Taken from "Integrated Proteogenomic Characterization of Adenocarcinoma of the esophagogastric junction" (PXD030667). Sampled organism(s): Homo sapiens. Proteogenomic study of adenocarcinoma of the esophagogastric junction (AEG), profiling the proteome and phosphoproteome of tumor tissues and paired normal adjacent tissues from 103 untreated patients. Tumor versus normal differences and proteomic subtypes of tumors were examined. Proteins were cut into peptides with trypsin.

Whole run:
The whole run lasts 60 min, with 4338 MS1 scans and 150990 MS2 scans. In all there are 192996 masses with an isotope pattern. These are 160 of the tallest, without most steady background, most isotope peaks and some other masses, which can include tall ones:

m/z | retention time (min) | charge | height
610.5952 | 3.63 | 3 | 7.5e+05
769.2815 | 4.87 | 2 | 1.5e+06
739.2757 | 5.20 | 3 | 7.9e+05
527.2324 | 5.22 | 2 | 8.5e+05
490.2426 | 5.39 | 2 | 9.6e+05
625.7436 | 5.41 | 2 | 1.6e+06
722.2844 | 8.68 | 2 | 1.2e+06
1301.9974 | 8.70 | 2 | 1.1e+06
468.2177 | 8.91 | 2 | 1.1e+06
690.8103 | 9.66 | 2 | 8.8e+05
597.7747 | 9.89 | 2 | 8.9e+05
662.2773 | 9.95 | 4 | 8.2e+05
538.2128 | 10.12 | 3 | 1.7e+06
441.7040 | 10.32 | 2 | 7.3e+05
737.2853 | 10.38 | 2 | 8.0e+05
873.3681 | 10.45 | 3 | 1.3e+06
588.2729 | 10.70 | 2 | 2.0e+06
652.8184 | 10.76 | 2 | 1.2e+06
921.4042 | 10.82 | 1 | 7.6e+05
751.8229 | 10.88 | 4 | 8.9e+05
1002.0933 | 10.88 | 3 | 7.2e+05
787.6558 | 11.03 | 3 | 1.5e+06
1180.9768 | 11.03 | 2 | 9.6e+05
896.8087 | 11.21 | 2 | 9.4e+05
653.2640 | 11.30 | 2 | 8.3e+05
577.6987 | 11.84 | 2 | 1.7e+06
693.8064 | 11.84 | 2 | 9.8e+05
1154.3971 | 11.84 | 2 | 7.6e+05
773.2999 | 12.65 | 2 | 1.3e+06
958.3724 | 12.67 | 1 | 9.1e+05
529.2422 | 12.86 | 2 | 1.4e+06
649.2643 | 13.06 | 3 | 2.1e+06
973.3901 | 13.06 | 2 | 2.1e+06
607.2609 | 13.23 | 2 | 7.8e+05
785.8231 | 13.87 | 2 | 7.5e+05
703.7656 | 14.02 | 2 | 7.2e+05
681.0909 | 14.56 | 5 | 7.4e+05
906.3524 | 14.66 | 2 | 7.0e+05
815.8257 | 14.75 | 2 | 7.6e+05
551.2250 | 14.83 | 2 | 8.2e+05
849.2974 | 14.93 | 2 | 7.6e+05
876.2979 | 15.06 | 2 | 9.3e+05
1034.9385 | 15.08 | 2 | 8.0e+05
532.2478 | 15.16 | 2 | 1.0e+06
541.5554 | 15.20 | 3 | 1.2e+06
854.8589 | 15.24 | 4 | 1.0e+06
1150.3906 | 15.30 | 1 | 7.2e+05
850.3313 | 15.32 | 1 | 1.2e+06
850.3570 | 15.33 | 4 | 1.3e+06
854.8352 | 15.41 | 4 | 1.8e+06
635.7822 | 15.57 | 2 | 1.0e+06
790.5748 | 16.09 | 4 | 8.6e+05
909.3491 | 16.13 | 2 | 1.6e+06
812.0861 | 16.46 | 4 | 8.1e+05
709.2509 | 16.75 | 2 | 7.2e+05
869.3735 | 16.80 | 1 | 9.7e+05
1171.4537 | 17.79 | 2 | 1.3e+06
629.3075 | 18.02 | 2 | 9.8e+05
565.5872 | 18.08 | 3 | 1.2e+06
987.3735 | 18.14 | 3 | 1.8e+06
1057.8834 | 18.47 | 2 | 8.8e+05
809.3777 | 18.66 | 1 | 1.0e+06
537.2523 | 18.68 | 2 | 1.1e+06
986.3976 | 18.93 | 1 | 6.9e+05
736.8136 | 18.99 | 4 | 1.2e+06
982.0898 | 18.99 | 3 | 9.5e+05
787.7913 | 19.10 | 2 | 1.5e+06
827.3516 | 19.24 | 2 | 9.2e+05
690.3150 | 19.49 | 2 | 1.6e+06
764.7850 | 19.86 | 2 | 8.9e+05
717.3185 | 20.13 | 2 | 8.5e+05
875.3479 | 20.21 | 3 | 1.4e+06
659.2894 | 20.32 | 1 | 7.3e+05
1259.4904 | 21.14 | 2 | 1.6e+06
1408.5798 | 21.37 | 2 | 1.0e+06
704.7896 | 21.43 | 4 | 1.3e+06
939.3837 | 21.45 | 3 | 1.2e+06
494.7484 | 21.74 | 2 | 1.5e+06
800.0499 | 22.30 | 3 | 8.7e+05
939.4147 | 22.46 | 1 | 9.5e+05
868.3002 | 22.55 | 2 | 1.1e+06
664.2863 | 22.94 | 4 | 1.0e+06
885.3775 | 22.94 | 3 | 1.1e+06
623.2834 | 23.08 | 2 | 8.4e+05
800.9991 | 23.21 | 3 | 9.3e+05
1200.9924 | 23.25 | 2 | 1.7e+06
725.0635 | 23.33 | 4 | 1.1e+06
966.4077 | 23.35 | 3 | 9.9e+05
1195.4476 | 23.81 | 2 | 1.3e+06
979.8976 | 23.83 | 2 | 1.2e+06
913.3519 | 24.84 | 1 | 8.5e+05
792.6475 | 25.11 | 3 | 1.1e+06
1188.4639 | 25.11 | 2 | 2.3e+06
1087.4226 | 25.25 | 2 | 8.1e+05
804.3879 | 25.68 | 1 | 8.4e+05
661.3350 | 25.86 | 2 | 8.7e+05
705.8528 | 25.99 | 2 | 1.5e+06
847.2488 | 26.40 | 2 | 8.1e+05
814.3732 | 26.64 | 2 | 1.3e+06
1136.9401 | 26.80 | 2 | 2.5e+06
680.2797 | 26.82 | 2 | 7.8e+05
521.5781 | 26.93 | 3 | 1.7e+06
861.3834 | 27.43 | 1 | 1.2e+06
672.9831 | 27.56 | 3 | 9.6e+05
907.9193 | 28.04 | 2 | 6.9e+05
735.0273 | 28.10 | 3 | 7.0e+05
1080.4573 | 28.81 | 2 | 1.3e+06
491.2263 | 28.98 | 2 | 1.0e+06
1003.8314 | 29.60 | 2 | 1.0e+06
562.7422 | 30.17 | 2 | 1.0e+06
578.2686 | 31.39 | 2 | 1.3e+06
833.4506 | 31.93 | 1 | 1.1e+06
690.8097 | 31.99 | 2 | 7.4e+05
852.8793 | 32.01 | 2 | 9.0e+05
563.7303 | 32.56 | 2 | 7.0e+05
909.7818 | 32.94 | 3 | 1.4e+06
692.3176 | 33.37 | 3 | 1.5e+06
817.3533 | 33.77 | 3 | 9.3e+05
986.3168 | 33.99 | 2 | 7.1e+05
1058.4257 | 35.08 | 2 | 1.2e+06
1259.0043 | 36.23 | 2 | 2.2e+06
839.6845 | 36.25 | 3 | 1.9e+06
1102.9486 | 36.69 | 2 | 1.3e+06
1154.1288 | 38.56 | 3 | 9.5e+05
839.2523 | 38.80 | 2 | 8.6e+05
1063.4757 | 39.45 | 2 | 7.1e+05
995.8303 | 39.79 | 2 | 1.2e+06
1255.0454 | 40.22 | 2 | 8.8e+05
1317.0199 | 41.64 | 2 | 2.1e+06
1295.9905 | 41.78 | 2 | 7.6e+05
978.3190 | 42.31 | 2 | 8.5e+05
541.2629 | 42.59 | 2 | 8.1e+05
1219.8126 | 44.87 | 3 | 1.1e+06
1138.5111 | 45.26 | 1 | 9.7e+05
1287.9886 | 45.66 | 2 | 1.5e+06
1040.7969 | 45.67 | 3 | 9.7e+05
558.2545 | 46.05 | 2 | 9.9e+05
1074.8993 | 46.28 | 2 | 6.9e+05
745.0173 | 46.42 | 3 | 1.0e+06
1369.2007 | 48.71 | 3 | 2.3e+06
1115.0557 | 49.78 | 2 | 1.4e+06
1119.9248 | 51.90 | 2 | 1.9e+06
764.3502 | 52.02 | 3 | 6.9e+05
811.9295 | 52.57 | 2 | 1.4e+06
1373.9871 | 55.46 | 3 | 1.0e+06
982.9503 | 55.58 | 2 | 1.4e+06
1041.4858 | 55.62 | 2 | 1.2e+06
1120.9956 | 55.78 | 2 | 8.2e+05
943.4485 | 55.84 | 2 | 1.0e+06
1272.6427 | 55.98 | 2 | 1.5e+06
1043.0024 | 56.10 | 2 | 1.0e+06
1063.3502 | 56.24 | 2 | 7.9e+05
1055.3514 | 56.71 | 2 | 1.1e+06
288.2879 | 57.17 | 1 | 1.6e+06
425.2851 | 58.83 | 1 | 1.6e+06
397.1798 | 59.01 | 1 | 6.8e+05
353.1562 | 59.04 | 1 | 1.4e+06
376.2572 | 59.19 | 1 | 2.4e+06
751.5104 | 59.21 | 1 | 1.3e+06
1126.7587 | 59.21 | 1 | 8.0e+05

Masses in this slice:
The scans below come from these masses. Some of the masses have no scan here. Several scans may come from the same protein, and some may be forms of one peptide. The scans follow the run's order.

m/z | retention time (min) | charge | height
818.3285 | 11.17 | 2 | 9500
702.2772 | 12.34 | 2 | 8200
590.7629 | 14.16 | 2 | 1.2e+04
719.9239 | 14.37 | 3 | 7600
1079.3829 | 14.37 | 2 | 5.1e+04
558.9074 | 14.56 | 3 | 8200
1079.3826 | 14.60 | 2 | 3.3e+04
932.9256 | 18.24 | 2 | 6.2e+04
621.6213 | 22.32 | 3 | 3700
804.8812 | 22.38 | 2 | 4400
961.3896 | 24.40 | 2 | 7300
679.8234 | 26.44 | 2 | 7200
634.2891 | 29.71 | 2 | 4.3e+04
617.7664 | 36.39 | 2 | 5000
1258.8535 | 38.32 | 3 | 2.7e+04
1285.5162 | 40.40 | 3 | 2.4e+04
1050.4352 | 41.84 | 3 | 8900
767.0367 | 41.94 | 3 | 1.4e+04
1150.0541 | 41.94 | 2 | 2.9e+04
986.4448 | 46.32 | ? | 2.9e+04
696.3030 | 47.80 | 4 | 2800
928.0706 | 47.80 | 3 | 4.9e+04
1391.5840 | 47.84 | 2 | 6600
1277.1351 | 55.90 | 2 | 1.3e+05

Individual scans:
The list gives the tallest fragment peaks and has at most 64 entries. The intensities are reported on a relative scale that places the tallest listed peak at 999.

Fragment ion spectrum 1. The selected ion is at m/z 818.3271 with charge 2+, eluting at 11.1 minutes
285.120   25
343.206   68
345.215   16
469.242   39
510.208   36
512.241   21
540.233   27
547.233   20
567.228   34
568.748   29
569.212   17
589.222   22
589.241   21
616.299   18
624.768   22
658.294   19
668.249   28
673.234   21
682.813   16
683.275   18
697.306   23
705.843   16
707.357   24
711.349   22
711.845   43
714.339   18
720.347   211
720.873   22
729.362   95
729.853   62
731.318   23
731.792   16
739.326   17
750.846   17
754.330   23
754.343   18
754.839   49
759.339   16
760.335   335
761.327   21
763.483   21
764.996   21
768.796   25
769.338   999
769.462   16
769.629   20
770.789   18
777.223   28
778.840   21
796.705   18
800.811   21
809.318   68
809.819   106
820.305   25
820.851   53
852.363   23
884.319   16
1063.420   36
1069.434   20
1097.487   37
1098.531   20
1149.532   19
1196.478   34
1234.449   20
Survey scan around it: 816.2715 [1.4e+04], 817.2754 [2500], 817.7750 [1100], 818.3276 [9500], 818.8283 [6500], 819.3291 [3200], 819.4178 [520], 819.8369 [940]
Best hit: SSVQGAS(ph)SREGS(ph)PAR [50%] or SSVQGASS(ph)REGS(ph)PAR [40%]
Peak assignments for the leading candidate: y3 = 343.21 | y4 = 510.21 | y5 = 567.23 | y7 = 852.36 | y10^2+ = 589.22 | y11 = 1234.45 | b10 = 1069.43 | y10-H3PO4^2+ = 540.23 | y11-H3PO4^2+ = 568.75 | b6-H2O = 512.24 | precursor-H3PO4^2+ = 769.34 | precursor-H2O^2+ = 809.32 | precursor-NH3^2+ = 809.82

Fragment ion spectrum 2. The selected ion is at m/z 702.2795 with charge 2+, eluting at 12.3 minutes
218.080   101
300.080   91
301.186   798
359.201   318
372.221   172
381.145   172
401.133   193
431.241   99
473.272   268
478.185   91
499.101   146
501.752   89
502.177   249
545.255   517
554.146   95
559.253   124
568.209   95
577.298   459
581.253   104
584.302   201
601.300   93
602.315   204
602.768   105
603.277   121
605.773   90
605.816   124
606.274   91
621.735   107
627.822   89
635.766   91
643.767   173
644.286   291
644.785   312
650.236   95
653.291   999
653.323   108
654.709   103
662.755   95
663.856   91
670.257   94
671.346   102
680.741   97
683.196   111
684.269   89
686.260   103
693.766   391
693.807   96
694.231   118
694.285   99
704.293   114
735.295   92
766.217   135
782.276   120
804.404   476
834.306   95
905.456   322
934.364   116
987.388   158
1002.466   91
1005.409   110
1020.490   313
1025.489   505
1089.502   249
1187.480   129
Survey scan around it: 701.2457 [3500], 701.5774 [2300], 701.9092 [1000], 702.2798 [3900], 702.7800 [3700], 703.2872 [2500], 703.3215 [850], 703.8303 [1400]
Best hit: TDS(ph)DTTTETAPGK [99%]
Peak assignments: y3 = 301.19 | y4 = 372.22 | y5 = 473.27 | y6 = 602.32 | y8 = 804.40 | y9 = 905.46 | y10 = 1020.49 | y11 = 1187.48 | b4 = 499.10 | y6-H2O = 584.30 | y10-H2O = 1002.47 | y11-H3PO4 = 1089.50 | y11-H3PO4^2+ = 545.26 | y12-H3PO4^2+ = 602.77 | b4-H3PO4 = 401.13 | b5-H3PO4 = 502.18 | b6-H2O = 683.20 | b9-H3PO4 = 934.36 | b10-H3PO4 = 1005.41 | precursor-H3PO4^2+ = 653.29 | precursor-NH3^2+ = 693.77

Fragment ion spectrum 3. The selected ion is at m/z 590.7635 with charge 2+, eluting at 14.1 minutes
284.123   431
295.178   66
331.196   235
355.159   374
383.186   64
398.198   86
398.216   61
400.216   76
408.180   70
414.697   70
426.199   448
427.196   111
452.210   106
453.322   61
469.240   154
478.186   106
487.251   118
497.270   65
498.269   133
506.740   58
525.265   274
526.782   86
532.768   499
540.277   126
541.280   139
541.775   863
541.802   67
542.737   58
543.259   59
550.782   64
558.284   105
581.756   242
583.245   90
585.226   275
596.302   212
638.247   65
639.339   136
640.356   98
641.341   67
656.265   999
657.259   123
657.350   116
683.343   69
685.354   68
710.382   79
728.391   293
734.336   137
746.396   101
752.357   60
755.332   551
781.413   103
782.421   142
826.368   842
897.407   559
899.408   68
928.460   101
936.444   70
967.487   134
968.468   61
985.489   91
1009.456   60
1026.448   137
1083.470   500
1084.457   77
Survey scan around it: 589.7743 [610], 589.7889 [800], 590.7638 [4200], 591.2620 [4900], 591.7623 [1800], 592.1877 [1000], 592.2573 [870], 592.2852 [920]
Best hit: PGEAAVASS(ph)PSK [95%]
Peak assignments: y3 = 331.20 | y5 = 585.23 | y6 = 656.27 | y7 = 755.33 | y8 = 826.37 | y9 = 897.41 | y10 = 1026.45 | y11 = 1083.47 | b3 = 284.12 | b4 = 355.16 | b5 = 426.20 | b6 = 525.27 | b7 = 596.30 | y4-H3PO4 = 400.22 | y5-H3PO4 = 487.25 | y6-H3PO4 = 558.28 | y6-H2O = 638.25 | y7-H3PO4 = 657.35 | y8-H3PO4 = 728.39 | y11-H3PO4 = 985.49 | b9-H3PO4 = 752.36 | b11-H3PO4 = 936.44 | a6 = 497.27 | precursor-H3PO4^2+ = 541.78 | precursor-H2O^2+ = 581.76

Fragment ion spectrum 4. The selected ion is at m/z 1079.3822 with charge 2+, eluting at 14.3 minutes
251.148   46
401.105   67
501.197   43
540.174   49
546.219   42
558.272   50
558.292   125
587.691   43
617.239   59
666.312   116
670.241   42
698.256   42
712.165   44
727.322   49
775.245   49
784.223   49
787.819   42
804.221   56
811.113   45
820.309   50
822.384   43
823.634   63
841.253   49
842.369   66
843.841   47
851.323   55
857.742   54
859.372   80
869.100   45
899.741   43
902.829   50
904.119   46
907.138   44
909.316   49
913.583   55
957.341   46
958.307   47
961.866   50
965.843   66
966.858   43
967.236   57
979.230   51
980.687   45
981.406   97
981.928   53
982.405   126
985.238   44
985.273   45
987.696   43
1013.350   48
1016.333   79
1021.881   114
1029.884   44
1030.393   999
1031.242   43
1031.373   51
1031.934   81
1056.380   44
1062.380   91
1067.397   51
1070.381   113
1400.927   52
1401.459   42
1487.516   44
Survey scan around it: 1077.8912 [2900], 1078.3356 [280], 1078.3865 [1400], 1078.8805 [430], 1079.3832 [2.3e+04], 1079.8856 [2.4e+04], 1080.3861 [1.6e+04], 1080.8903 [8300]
Best hit: HIVSNDSS(ph)DSDDES(ph)HEPK [20%] or HIVSNDSSDS(ph)DDES(ph)HEPK [20%] or HIVSNDSS(ph)DS(ph)DDESHEPK [15%] or HIVSNDS(ph)SDSDDES(ph)HEPK [10%]
Peak assignments for the leading candidate: b2 = 251.15 | b6 = 666.31 | y17-H3PO4^2+ = 961.87 | b8-H3PO4 = 822.38 | b17-H3PO4^2+ = 957.34 | precursor-H3PO4^2+ = 1030.39 | precursor-H2O^2+ = 1070.38

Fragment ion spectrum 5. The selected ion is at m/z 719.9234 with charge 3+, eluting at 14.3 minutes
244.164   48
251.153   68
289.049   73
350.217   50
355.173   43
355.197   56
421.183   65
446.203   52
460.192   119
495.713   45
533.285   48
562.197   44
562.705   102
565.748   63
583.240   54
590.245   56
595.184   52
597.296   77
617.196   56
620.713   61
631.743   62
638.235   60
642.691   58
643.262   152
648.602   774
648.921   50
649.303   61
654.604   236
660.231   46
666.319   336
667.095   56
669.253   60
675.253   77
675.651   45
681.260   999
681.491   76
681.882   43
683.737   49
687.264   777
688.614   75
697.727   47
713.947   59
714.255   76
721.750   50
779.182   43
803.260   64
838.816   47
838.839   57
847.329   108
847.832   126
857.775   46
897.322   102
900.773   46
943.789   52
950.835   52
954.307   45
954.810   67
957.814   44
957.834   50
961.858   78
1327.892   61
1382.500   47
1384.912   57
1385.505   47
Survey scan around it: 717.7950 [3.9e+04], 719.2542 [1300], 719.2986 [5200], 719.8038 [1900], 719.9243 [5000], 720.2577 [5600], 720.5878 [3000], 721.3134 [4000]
Best hit: HIVSNDS(ph)SDS(ph)DDESHEPK [40%] or HIVSNDSS(ph)DS(ph)DDESHEPK [40%] or HIVSNDS(ph)S(ph)DSDDESHEPK [5%]
Peak assignments for the leading candidate: y2 = 244.16 | y5 = 597.30 | y7^2+ = 421.18 | y9^2+ = 562.20 | y16^2+ = 954.31 | b2 = 251.15 | b3 = 350.22 | b6 = 666.32 | b16^2+ = 957.81 | y3-H2O = 355.20 | y17-H3PO4^2+ = 961.86 | b5-H2O = 533.29 | precursor-H3PO4^3+ = 687.26 | precursor-NH3^3+ = 714.26 | y16^2+ isotope = 954.81

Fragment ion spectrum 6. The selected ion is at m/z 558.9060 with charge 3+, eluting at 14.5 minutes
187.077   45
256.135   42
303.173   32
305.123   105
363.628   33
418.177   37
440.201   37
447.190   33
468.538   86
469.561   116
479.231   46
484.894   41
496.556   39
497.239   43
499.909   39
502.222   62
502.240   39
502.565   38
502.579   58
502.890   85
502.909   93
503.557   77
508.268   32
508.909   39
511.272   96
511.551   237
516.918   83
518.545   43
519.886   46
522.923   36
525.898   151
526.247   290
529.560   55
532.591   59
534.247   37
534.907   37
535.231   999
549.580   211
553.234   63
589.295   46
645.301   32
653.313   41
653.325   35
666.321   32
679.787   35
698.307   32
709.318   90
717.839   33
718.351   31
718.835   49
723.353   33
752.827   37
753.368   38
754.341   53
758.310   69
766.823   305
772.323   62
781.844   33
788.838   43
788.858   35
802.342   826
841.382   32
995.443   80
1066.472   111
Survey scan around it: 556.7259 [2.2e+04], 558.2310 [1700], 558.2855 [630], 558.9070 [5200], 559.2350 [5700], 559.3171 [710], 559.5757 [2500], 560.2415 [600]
Best hit: unknown

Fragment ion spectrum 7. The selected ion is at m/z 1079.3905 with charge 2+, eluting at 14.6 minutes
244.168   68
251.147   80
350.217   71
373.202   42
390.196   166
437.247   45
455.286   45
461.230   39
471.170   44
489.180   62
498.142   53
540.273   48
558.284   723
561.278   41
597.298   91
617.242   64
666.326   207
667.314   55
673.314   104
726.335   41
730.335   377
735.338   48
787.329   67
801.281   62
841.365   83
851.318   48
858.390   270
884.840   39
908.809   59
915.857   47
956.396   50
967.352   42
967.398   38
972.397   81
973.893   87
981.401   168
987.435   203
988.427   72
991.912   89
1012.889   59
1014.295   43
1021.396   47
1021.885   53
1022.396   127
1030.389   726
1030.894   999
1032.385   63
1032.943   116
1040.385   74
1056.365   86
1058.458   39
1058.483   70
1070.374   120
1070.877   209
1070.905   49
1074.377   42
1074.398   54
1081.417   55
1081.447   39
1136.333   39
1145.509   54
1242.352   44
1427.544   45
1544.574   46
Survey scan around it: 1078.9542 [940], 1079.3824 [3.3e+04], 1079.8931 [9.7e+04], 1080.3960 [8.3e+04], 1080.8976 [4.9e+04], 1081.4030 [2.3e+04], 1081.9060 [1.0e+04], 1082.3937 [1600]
Best hit: HIVSNDS(ph)SDS(ph)DDESHEPK [45%] or HIVSNDS(ph)S(ph)DSDDESHEPK [30%] or HIVSNDSS(ph)DS(ph)DDESHEPK [25%]
Peak assignments for the leading candidate: y2 = 244.17 | y3 = 373.20 | y5 = 597.30 | y6 = 726.34 | y7 = 841.37 | y8 = 956.40 | b2 = 251.15 | b3 = 350.22 | b4 = 437.25 | b6 = 666.33 | b7-H3PO4 = 735.34 | b16-H3PO4^2+ = 908.81 | precursor-H3PO4^2+ = 1030.39 | precursor-H2O^2+ = 1070.37 | precursor-NH3^2+ = 1070.88 | precursor-H3PO4^2+ isotope = 1030.89

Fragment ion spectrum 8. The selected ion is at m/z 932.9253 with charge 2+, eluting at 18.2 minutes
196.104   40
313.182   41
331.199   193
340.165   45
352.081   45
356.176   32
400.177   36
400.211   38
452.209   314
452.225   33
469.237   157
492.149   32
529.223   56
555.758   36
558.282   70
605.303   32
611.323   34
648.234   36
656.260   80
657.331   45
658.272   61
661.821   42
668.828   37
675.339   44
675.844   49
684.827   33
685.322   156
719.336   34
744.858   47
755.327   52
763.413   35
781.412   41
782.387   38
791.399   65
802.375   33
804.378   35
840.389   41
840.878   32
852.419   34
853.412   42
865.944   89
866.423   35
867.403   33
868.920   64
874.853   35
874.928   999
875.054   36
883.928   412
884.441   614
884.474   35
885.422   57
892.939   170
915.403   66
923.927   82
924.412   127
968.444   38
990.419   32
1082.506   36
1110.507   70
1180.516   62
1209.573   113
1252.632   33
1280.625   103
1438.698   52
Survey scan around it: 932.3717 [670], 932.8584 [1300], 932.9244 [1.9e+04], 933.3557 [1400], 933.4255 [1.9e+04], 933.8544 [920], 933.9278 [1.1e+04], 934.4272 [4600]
Relative to scan 3, this peptide measures about 684.32 Da heavier. Shared peaks include scan 3's y3, y6 and y7. Shifted by that mass: that scan's b3 to 968.44 (b10 here), b5 to 1110.51 (b12 here), b6 to 1209.57 (b13 here), b7 to 1280.63 (b14 here).
Best hit: GEAAAERPGEAAVASS(ph)PSK [95%]
Peak assignments: y3 = 331.20 | y6 = 656.26 | y7 = 755.33 | y12 = 1180.52 | y13^2+ = 668.83 | y16^2+ = 804.38 | b5 = 400.18 | b6 = 529.22 | b7 = 685.32 | b8 = 782.39 | b10 = 968.44 | b12 = 1110.51 | b12^2+ = 555.76 | b13 = 1209.57 | b13^2+ = 605.30 | b14 = 1280.63 | y3-H2O = 313.18 | y4-H3PO4 = 400.21 | y6-H3PO4 = 558.28 | a7 = 657.33 | precursor-H3PO4^2+ = 883.93 | precursor-H2O^2+ = 923.93 | precursor-NH3^2+ = 924.41

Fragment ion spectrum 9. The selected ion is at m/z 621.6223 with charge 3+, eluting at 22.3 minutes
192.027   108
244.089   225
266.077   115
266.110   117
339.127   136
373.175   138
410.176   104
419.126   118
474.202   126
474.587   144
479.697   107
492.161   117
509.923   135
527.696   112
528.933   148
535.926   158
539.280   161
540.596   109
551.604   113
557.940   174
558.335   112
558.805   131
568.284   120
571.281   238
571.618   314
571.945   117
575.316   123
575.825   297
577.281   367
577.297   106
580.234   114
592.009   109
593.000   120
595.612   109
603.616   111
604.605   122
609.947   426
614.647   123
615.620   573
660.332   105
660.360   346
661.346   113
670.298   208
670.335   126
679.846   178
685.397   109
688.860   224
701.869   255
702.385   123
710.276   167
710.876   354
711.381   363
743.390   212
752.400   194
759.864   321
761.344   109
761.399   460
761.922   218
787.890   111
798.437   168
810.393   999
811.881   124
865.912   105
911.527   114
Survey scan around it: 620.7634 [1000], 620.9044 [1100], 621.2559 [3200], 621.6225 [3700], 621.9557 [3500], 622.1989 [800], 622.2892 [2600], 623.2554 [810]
Best hit: DQTTS(ph)TTHINHISTVK [70%] or DQTTST(ph)THINHISTVK [10%] or DQTT(ph)STTHINHISTVK [5%]
Peak assignments for the leading candidate: y7 = 798.44 | y8 = 911.53 | y10^2+ = 575.32 | y13^2+ = 759.86 | y14^2+ = 810.39 | y14^3+ = 540.60 | b2 = 244.09 | y12-H3PO4^2+ = 660.36 | y13-H3PO4^2+ = 710.88 | y14-H3PO4^2+ = 761.40 | y15-NH3^2+ = 865.91 | precursor-H2O^3+ = 615.62 | y13-H3PO4^2+ isotope = 711.38

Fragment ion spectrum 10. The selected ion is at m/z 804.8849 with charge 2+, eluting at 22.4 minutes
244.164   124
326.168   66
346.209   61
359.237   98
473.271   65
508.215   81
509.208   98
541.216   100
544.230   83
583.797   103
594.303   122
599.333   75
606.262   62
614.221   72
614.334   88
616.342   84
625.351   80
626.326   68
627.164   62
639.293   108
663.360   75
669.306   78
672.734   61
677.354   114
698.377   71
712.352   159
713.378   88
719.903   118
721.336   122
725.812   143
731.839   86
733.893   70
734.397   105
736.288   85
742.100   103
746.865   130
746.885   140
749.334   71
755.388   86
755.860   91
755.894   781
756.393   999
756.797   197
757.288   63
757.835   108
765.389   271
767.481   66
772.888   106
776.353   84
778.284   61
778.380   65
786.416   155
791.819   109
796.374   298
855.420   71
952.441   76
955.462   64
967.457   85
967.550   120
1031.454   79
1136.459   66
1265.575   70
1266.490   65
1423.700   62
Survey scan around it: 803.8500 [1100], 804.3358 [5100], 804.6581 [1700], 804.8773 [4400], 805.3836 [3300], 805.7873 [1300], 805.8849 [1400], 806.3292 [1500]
Best hit: DAGGGSVLKS(ph)PSQTPK [65%] or DAGGGSVLKSPS(ph)QTPK [25%] or DAGGGSVLKSPSQT(ph)PK [10%]
Peak assignments for the leading candidate: y2 = 244.16 | y4 = 473.27 | y8 = 952.44 | y11^2+ = 626.33 | b7 = 544.23 | b15^2+ = 731.84 | y9-H3PO4 = 967.55 | y15-H3PO4^2+ = 698.38 | b11-H2O = 1031.45 | b13-H3PO4^2+ = 583.80 | precursor-H3PO4^2+ = 755.89 | precursor-NH3^2+ = 796.37 | precursor-H3PO4^2+ isotope = 756.39

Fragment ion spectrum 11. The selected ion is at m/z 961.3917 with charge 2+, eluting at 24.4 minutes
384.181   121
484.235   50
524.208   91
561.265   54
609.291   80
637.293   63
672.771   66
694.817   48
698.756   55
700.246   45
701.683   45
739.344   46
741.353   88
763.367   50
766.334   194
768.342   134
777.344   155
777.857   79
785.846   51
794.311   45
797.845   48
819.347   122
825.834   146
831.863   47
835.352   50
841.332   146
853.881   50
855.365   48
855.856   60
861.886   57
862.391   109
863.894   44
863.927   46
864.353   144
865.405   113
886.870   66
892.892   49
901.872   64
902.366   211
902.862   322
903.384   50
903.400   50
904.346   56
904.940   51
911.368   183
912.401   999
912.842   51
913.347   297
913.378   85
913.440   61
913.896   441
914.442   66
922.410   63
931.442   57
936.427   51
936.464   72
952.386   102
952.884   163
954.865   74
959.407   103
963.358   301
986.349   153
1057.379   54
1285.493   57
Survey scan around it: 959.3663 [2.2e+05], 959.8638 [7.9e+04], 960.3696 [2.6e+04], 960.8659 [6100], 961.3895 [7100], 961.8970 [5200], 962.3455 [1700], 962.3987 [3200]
Best hit: AAEHDLEVAS(ph)EEEQER [99%]
Peak assignments: y4 = 561.27 | y6 = 819.35 | y7 = 986.35 | y8 = 1057.38 | y10 = 1285.49 | y13^2+ = 825.83 | b5 = 524.21 | b6 = 637.29 | b7 = 766.33 | b8 = 865.41 | y8-H3PO4 = 959.41 | precursor-H3PO4^2+ = 912.40 | precursor-H2O^2+ = 952.39 | precursor-NH3^2+ = 952.88

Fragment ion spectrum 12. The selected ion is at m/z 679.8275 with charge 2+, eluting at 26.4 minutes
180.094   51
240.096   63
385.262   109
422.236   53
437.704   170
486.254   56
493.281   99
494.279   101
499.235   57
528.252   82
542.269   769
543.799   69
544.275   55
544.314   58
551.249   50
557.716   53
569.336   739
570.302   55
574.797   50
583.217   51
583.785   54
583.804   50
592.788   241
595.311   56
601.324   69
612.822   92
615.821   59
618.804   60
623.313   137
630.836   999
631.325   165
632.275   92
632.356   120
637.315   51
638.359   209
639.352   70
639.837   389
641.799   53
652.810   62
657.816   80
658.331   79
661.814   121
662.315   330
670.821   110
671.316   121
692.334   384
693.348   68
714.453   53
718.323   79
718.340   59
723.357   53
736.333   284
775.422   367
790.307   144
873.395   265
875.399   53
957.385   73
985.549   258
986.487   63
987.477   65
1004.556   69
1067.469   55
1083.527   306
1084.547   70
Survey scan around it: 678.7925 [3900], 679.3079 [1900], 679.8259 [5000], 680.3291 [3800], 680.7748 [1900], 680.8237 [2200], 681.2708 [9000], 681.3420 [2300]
Best hit: SSTPLHS(ph)PSPIR [98%]
Peak assignments: y3 = 385.26 | y5 = 569.34 | y6 = 736.33 | y7 = 873.40 | y8 = 986.49 | y9 = 1083.53 | y9^2+ = 542.27 | y10^2+ = 592.79 | b5 = 486.25 | b6 = 623.31 | b7 = 790.31 | y6-H3PO4 = 638.36 | y6-H2O = 718.32 | y7-H3PO4 = 775.42 | y9-H3PO4 = 985.55 | y9-H3PO4^2+ = 493.28 | y10-H3PO4^2+ = 543.80 | y10-H2O^2+ = 583.79 | b7-H3PO4 = 692.33 | precursor-H3PO4^2+ = 630.84 | precursor-H2O^2+ = 670.82 | precursor-NH3^2+ = 671.32

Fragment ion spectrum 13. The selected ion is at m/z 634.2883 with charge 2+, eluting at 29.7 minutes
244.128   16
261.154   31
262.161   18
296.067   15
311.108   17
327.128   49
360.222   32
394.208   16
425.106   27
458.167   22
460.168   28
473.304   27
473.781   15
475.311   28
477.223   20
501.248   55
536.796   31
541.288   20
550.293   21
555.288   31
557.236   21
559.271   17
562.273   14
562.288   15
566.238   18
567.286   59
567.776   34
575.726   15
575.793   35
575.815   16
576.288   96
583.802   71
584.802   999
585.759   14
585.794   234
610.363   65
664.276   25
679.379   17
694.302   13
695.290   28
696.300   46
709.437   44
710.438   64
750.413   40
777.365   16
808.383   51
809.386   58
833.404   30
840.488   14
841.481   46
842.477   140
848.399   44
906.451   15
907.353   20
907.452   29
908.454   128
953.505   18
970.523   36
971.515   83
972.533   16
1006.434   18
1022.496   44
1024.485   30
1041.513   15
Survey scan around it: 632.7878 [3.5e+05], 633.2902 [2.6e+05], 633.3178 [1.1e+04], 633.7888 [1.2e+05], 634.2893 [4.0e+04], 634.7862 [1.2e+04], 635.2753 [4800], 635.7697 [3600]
Best hit: unidentified

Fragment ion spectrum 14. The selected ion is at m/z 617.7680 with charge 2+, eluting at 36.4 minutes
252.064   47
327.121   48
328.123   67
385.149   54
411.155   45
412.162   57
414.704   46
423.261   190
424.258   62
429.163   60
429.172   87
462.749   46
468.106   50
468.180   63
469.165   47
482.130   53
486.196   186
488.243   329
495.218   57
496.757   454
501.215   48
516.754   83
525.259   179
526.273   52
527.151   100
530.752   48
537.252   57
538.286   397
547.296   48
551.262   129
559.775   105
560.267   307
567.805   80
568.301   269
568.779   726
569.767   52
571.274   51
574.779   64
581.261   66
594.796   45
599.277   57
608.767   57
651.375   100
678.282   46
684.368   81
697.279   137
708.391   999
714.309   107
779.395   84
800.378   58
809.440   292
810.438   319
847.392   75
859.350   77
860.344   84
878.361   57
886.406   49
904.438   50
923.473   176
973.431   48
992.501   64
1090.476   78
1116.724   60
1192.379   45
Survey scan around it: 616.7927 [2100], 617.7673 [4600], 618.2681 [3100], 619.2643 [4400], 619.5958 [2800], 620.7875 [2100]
Best hit: SGS(ph)NTGLDYIK [95%]
Peak assignments: y3 = 423.26 | y4 = 538.29 | y5 = 651.38 | y6 = 708.39 | y7 = 809.44 | y8 = 923.47 | y9 = 1090.48 | b5 = 527.15 | y9-H3PO4 = 992.50 | y9-H3PO4^2+ = 496.76 | y10-H3PO4^2+ = 525.26 | b4-H3PO4 = 328.12 | b5-H3PO4 = 429.17 | b6-H3PO4 = 486.20 | b7-H3PO4 = 599.28 | b8-H3PO4 = 714.31 | precursor-H3PO4^2+ = 568.78 | precursor-H2O^2+ = 608.77

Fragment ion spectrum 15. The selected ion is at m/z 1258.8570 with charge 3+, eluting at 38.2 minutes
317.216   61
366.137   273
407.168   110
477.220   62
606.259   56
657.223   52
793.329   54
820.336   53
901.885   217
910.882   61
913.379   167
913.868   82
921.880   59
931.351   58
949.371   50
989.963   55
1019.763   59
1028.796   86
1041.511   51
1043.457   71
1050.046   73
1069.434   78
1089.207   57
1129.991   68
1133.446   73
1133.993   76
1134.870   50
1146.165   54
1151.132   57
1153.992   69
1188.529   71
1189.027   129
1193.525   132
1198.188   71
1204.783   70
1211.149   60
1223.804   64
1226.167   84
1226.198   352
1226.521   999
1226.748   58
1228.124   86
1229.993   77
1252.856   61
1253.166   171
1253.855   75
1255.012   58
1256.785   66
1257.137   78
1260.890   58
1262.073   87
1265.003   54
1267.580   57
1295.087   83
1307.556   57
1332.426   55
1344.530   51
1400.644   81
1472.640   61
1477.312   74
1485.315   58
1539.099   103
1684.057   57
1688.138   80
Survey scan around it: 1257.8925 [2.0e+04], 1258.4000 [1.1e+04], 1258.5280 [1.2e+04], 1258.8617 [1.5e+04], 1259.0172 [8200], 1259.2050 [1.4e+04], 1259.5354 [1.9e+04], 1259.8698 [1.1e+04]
Best hit: SHQHC(cam)YSWSDESLSM(ox)TQSETTSDQSDIEGRIR picked at isotope +1 [45%]
Peak assignments: y26-NH3^2+ = 1472.64 | precursor-NH3^3+ = 1252.86

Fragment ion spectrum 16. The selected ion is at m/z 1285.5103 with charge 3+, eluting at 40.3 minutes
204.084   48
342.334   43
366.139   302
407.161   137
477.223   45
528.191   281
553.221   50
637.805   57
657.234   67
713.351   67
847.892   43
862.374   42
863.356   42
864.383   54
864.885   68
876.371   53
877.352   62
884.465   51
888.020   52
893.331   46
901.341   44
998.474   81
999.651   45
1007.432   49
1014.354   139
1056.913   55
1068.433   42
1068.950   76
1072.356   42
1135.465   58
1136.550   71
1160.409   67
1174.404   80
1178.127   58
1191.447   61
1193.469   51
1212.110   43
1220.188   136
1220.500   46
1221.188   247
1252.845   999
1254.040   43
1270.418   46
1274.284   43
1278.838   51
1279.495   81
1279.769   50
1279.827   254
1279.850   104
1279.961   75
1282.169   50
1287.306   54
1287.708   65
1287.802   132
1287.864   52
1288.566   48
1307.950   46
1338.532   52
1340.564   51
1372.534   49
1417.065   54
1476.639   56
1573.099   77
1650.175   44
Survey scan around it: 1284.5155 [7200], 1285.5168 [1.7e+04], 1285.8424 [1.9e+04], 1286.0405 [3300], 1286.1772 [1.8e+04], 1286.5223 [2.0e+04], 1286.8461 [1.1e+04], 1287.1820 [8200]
Best hit: unidentified

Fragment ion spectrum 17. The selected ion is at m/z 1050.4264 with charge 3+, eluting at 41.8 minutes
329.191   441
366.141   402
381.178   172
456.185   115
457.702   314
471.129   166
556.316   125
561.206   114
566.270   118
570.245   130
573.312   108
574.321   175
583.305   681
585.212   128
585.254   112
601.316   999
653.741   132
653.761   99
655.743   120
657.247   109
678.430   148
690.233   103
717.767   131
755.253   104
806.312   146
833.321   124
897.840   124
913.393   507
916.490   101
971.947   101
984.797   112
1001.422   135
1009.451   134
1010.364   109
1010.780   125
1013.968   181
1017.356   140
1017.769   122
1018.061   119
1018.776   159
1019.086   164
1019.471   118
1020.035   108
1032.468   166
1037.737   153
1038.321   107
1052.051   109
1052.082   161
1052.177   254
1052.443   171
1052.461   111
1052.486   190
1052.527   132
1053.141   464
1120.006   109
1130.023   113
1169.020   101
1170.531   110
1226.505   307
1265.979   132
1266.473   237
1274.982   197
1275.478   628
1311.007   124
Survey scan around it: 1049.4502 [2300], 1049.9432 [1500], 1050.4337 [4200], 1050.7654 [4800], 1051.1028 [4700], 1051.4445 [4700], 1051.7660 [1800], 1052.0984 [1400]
Best hit: not identified

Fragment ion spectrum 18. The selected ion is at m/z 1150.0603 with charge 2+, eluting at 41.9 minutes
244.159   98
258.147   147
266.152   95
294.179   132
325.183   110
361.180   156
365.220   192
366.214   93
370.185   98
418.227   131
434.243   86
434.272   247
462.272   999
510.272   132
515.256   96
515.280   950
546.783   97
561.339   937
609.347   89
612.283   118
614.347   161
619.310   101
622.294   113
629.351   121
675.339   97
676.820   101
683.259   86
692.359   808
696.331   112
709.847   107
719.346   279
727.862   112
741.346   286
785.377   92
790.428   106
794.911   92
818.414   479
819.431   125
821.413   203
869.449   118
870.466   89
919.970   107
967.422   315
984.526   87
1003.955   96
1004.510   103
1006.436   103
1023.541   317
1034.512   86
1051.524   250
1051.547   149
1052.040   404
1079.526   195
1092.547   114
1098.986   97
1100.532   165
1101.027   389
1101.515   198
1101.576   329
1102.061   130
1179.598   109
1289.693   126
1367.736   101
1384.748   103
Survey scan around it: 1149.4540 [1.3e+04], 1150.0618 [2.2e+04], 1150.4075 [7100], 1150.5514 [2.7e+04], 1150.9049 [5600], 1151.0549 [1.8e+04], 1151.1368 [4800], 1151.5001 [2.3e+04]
Best hit: VPPAPVPC(cam)PPPS(ph)PGPSAVPSSPK [98%]
Peak assignments: y4 = 418.23 | y5 = 515.28 | y6 = 614.35 | y11 = 1023.54 | y15^2+ = 741.35 | y22^2+ = 1100.53 | b3 = 294.18 | b4 = 365.22 | b5 = 462.27 | b6 = 561.34 | b8 = 818.41 | y12-H3PO4 = 1092.55 | y12-H3PO4^2+ = 546.78 | y15-H3PO4^2+ = 692.36 | y22-H3PO4^2+ = 1051.55 | a5 = 434.27 | a8 = 790.43 | internal PAPVPC(cam) = 622.29 | y22^2+ isotope = 1101.03

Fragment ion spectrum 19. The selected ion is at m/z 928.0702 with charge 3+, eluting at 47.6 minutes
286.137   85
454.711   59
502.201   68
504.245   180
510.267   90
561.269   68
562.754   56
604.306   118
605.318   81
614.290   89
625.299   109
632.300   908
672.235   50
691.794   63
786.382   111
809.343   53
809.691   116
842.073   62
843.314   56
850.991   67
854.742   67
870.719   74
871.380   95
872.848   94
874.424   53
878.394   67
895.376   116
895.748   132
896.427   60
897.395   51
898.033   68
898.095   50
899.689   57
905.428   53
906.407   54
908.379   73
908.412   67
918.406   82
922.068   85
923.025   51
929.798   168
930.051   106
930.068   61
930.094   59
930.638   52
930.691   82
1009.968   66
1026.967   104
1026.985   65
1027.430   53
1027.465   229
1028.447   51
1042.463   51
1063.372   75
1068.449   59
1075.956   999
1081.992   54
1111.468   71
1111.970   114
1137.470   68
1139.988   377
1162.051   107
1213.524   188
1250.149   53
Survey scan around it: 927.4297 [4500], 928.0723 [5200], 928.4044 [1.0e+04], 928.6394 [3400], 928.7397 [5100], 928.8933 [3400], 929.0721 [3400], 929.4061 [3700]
Best hit: GDLAFGAPGPRPPS(ph)PFDDPADDPEHK [90%]
Peak assignments: y4 = 510.27 | y5 = 625.30 | y8 = 908.41 | y8^2+ = 454.71 | y12^2+ = 691.79 | y18^2+ = 1027.43 | y19^2+ = 1075.96 | y20^2+ = 1111.47 | y21^2+ = 1139.99 | y22^2+ = 1213.52 | b3 = 286.14 | b5 = 504.25 | b6 = 561.27 | b7 = 632.30 | b9 = 786.38 | y19-H3PO4^2+ = 1026.97 | b7-H2O = 614.29 | b17-H2O^2+ = 871.38 | a7 = 604.31 | precursor-H2O^3+ = 922.07 | y19-H3PO4^2+ isotope = 1027.47 | y20^2+ isotope = 1111.97

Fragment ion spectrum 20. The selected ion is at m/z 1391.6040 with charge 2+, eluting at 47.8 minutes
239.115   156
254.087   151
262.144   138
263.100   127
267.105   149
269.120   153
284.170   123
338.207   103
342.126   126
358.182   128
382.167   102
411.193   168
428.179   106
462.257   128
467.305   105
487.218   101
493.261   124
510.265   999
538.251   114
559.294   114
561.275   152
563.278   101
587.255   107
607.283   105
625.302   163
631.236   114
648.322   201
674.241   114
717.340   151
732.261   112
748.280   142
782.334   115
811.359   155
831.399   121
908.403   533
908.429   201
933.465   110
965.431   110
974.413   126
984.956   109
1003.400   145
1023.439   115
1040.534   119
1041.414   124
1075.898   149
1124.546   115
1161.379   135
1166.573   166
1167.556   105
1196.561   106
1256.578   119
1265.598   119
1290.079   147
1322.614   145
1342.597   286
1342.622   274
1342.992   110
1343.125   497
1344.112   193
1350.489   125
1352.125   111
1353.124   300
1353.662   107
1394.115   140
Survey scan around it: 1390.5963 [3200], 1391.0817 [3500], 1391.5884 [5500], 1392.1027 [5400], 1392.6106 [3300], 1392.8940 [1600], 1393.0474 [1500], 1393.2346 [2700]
Same neutral mass as scan 19, in a different charge state and at about the same time. Recurring here: scan 19's b6, y4, y5 and y8.
Best hit: GDLAFGAPGPRPPS(ph)PFDDPADDPEHK [90%]
Peak assignments: y2 = 284.17 | y4 = 510.27 | y5 = 625.30 | y7 = 811.36 | y8 = 908.40 | y9 = 1023.44 | b6 = 561.28 | y5-H2O = 607.28 | y24-H3PO4^2+ = 1256.58 | b17-H3PO4^2+ = 831.40 | precursor-H3PO4^2+ = 1342.62 | precursor-H3PO4^2+ isotope = 1343.13

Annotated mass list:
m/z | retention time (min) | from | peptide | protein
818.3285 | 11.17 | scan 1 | SSVQGAS(ph)SREGS(ph)PAR (site uncertain) | BAG3
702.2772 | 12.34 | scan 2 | TDS(ph)DTTTETAPGK | HRH1
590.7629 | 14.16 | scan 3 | PGEAAVASS(ph)PSK | MARCKS
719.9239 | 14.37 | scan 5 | HIVSNDS(ph)SDS(ph)DDESHEPK (site uncertain) | PLA2G4A
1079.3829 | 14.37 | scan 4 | HIVSNDSS(ph)DSDDES(ph)HEPK (only a guess) | PLA2G4A, if the peptide is right
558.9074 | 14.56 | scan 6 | unassigned | -
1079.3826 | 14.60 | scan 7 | HIVSNDS(ph)SDS(ph)DDESHEPK (site uncertain) | PLA2G4A
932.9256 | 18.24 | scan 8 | GEAAAERPGEAAVASS(ph)PSK | MARCKS
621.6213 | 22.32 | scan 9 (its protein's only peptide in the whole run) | DQTTS(ph)TTHINHISTVK (site uncertain) | FAM171B (rests on one peptide)
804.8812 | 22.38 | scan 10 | DAGGGSVLKS(ph)PSQTPK (site uncertain) | HRH1
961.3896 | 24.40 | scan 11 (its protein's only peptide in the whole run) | AAEHDLEVAS(ph)EEEQER | ANKRD26 (rests on one peptide)
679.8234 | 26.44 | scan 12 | SSTPLHS(ph)PSPIR | BAG3
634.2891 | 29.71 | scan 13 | unassigned | -
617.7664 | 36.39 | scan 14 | SGS(ph)NTGLDYIK | HRH1
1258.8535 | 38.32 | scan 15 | SHQHC(cam)YSWSDESLSM(ox)TQSETTSDQSDIEGRIR picked at isotope +1 (only a guess) | -
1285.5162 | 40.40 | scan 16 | unassigned | -
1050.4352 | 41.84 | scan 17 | unassigned | -
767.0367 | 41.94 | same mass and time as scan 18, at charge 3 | VPPAPVPC(cam)PPPS(ph)PGPSAVPSSPK | BAG3
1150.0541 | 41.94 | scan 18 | VPPAPVPC(cam)PPPS(ph)PGPSAVPSSPK | BAG3
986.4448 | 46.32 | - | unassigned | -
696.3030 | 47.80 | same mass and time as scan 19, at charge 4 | GDLAFGAPGPRPPS(ph)PFDDPADDPEHK | MED12
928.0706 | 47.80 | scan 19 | GDLAFGAPGPRPPS(ph)PFDDPADDPEHK | MED12
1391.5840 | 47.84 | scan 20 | GDLAFGAPGPRPPS(ph)PFDDPADDPEHK | MED12
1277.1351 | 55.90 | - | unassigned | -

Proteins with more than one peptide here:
- Scans 1, 12 and 18: 3 peptides of BAG family molecular chaperone regulator 3 (BAG3, O95817). These scans cover residues 268-294 and 366-388 of its 575 residues.
- Scans 2, 10 and 14: 3 peptides of Histamine H1 receptor (HRH1, P35367). These scans cover residues 266-281, 361-373 and 378-388 of its 487 residues.
- Scans 3 and 8: 2 peptides of Myristoylated alanine-rich C-kinase substrate (MARCKS, P29966). These scans cover residues 12-30 of its 332 residues.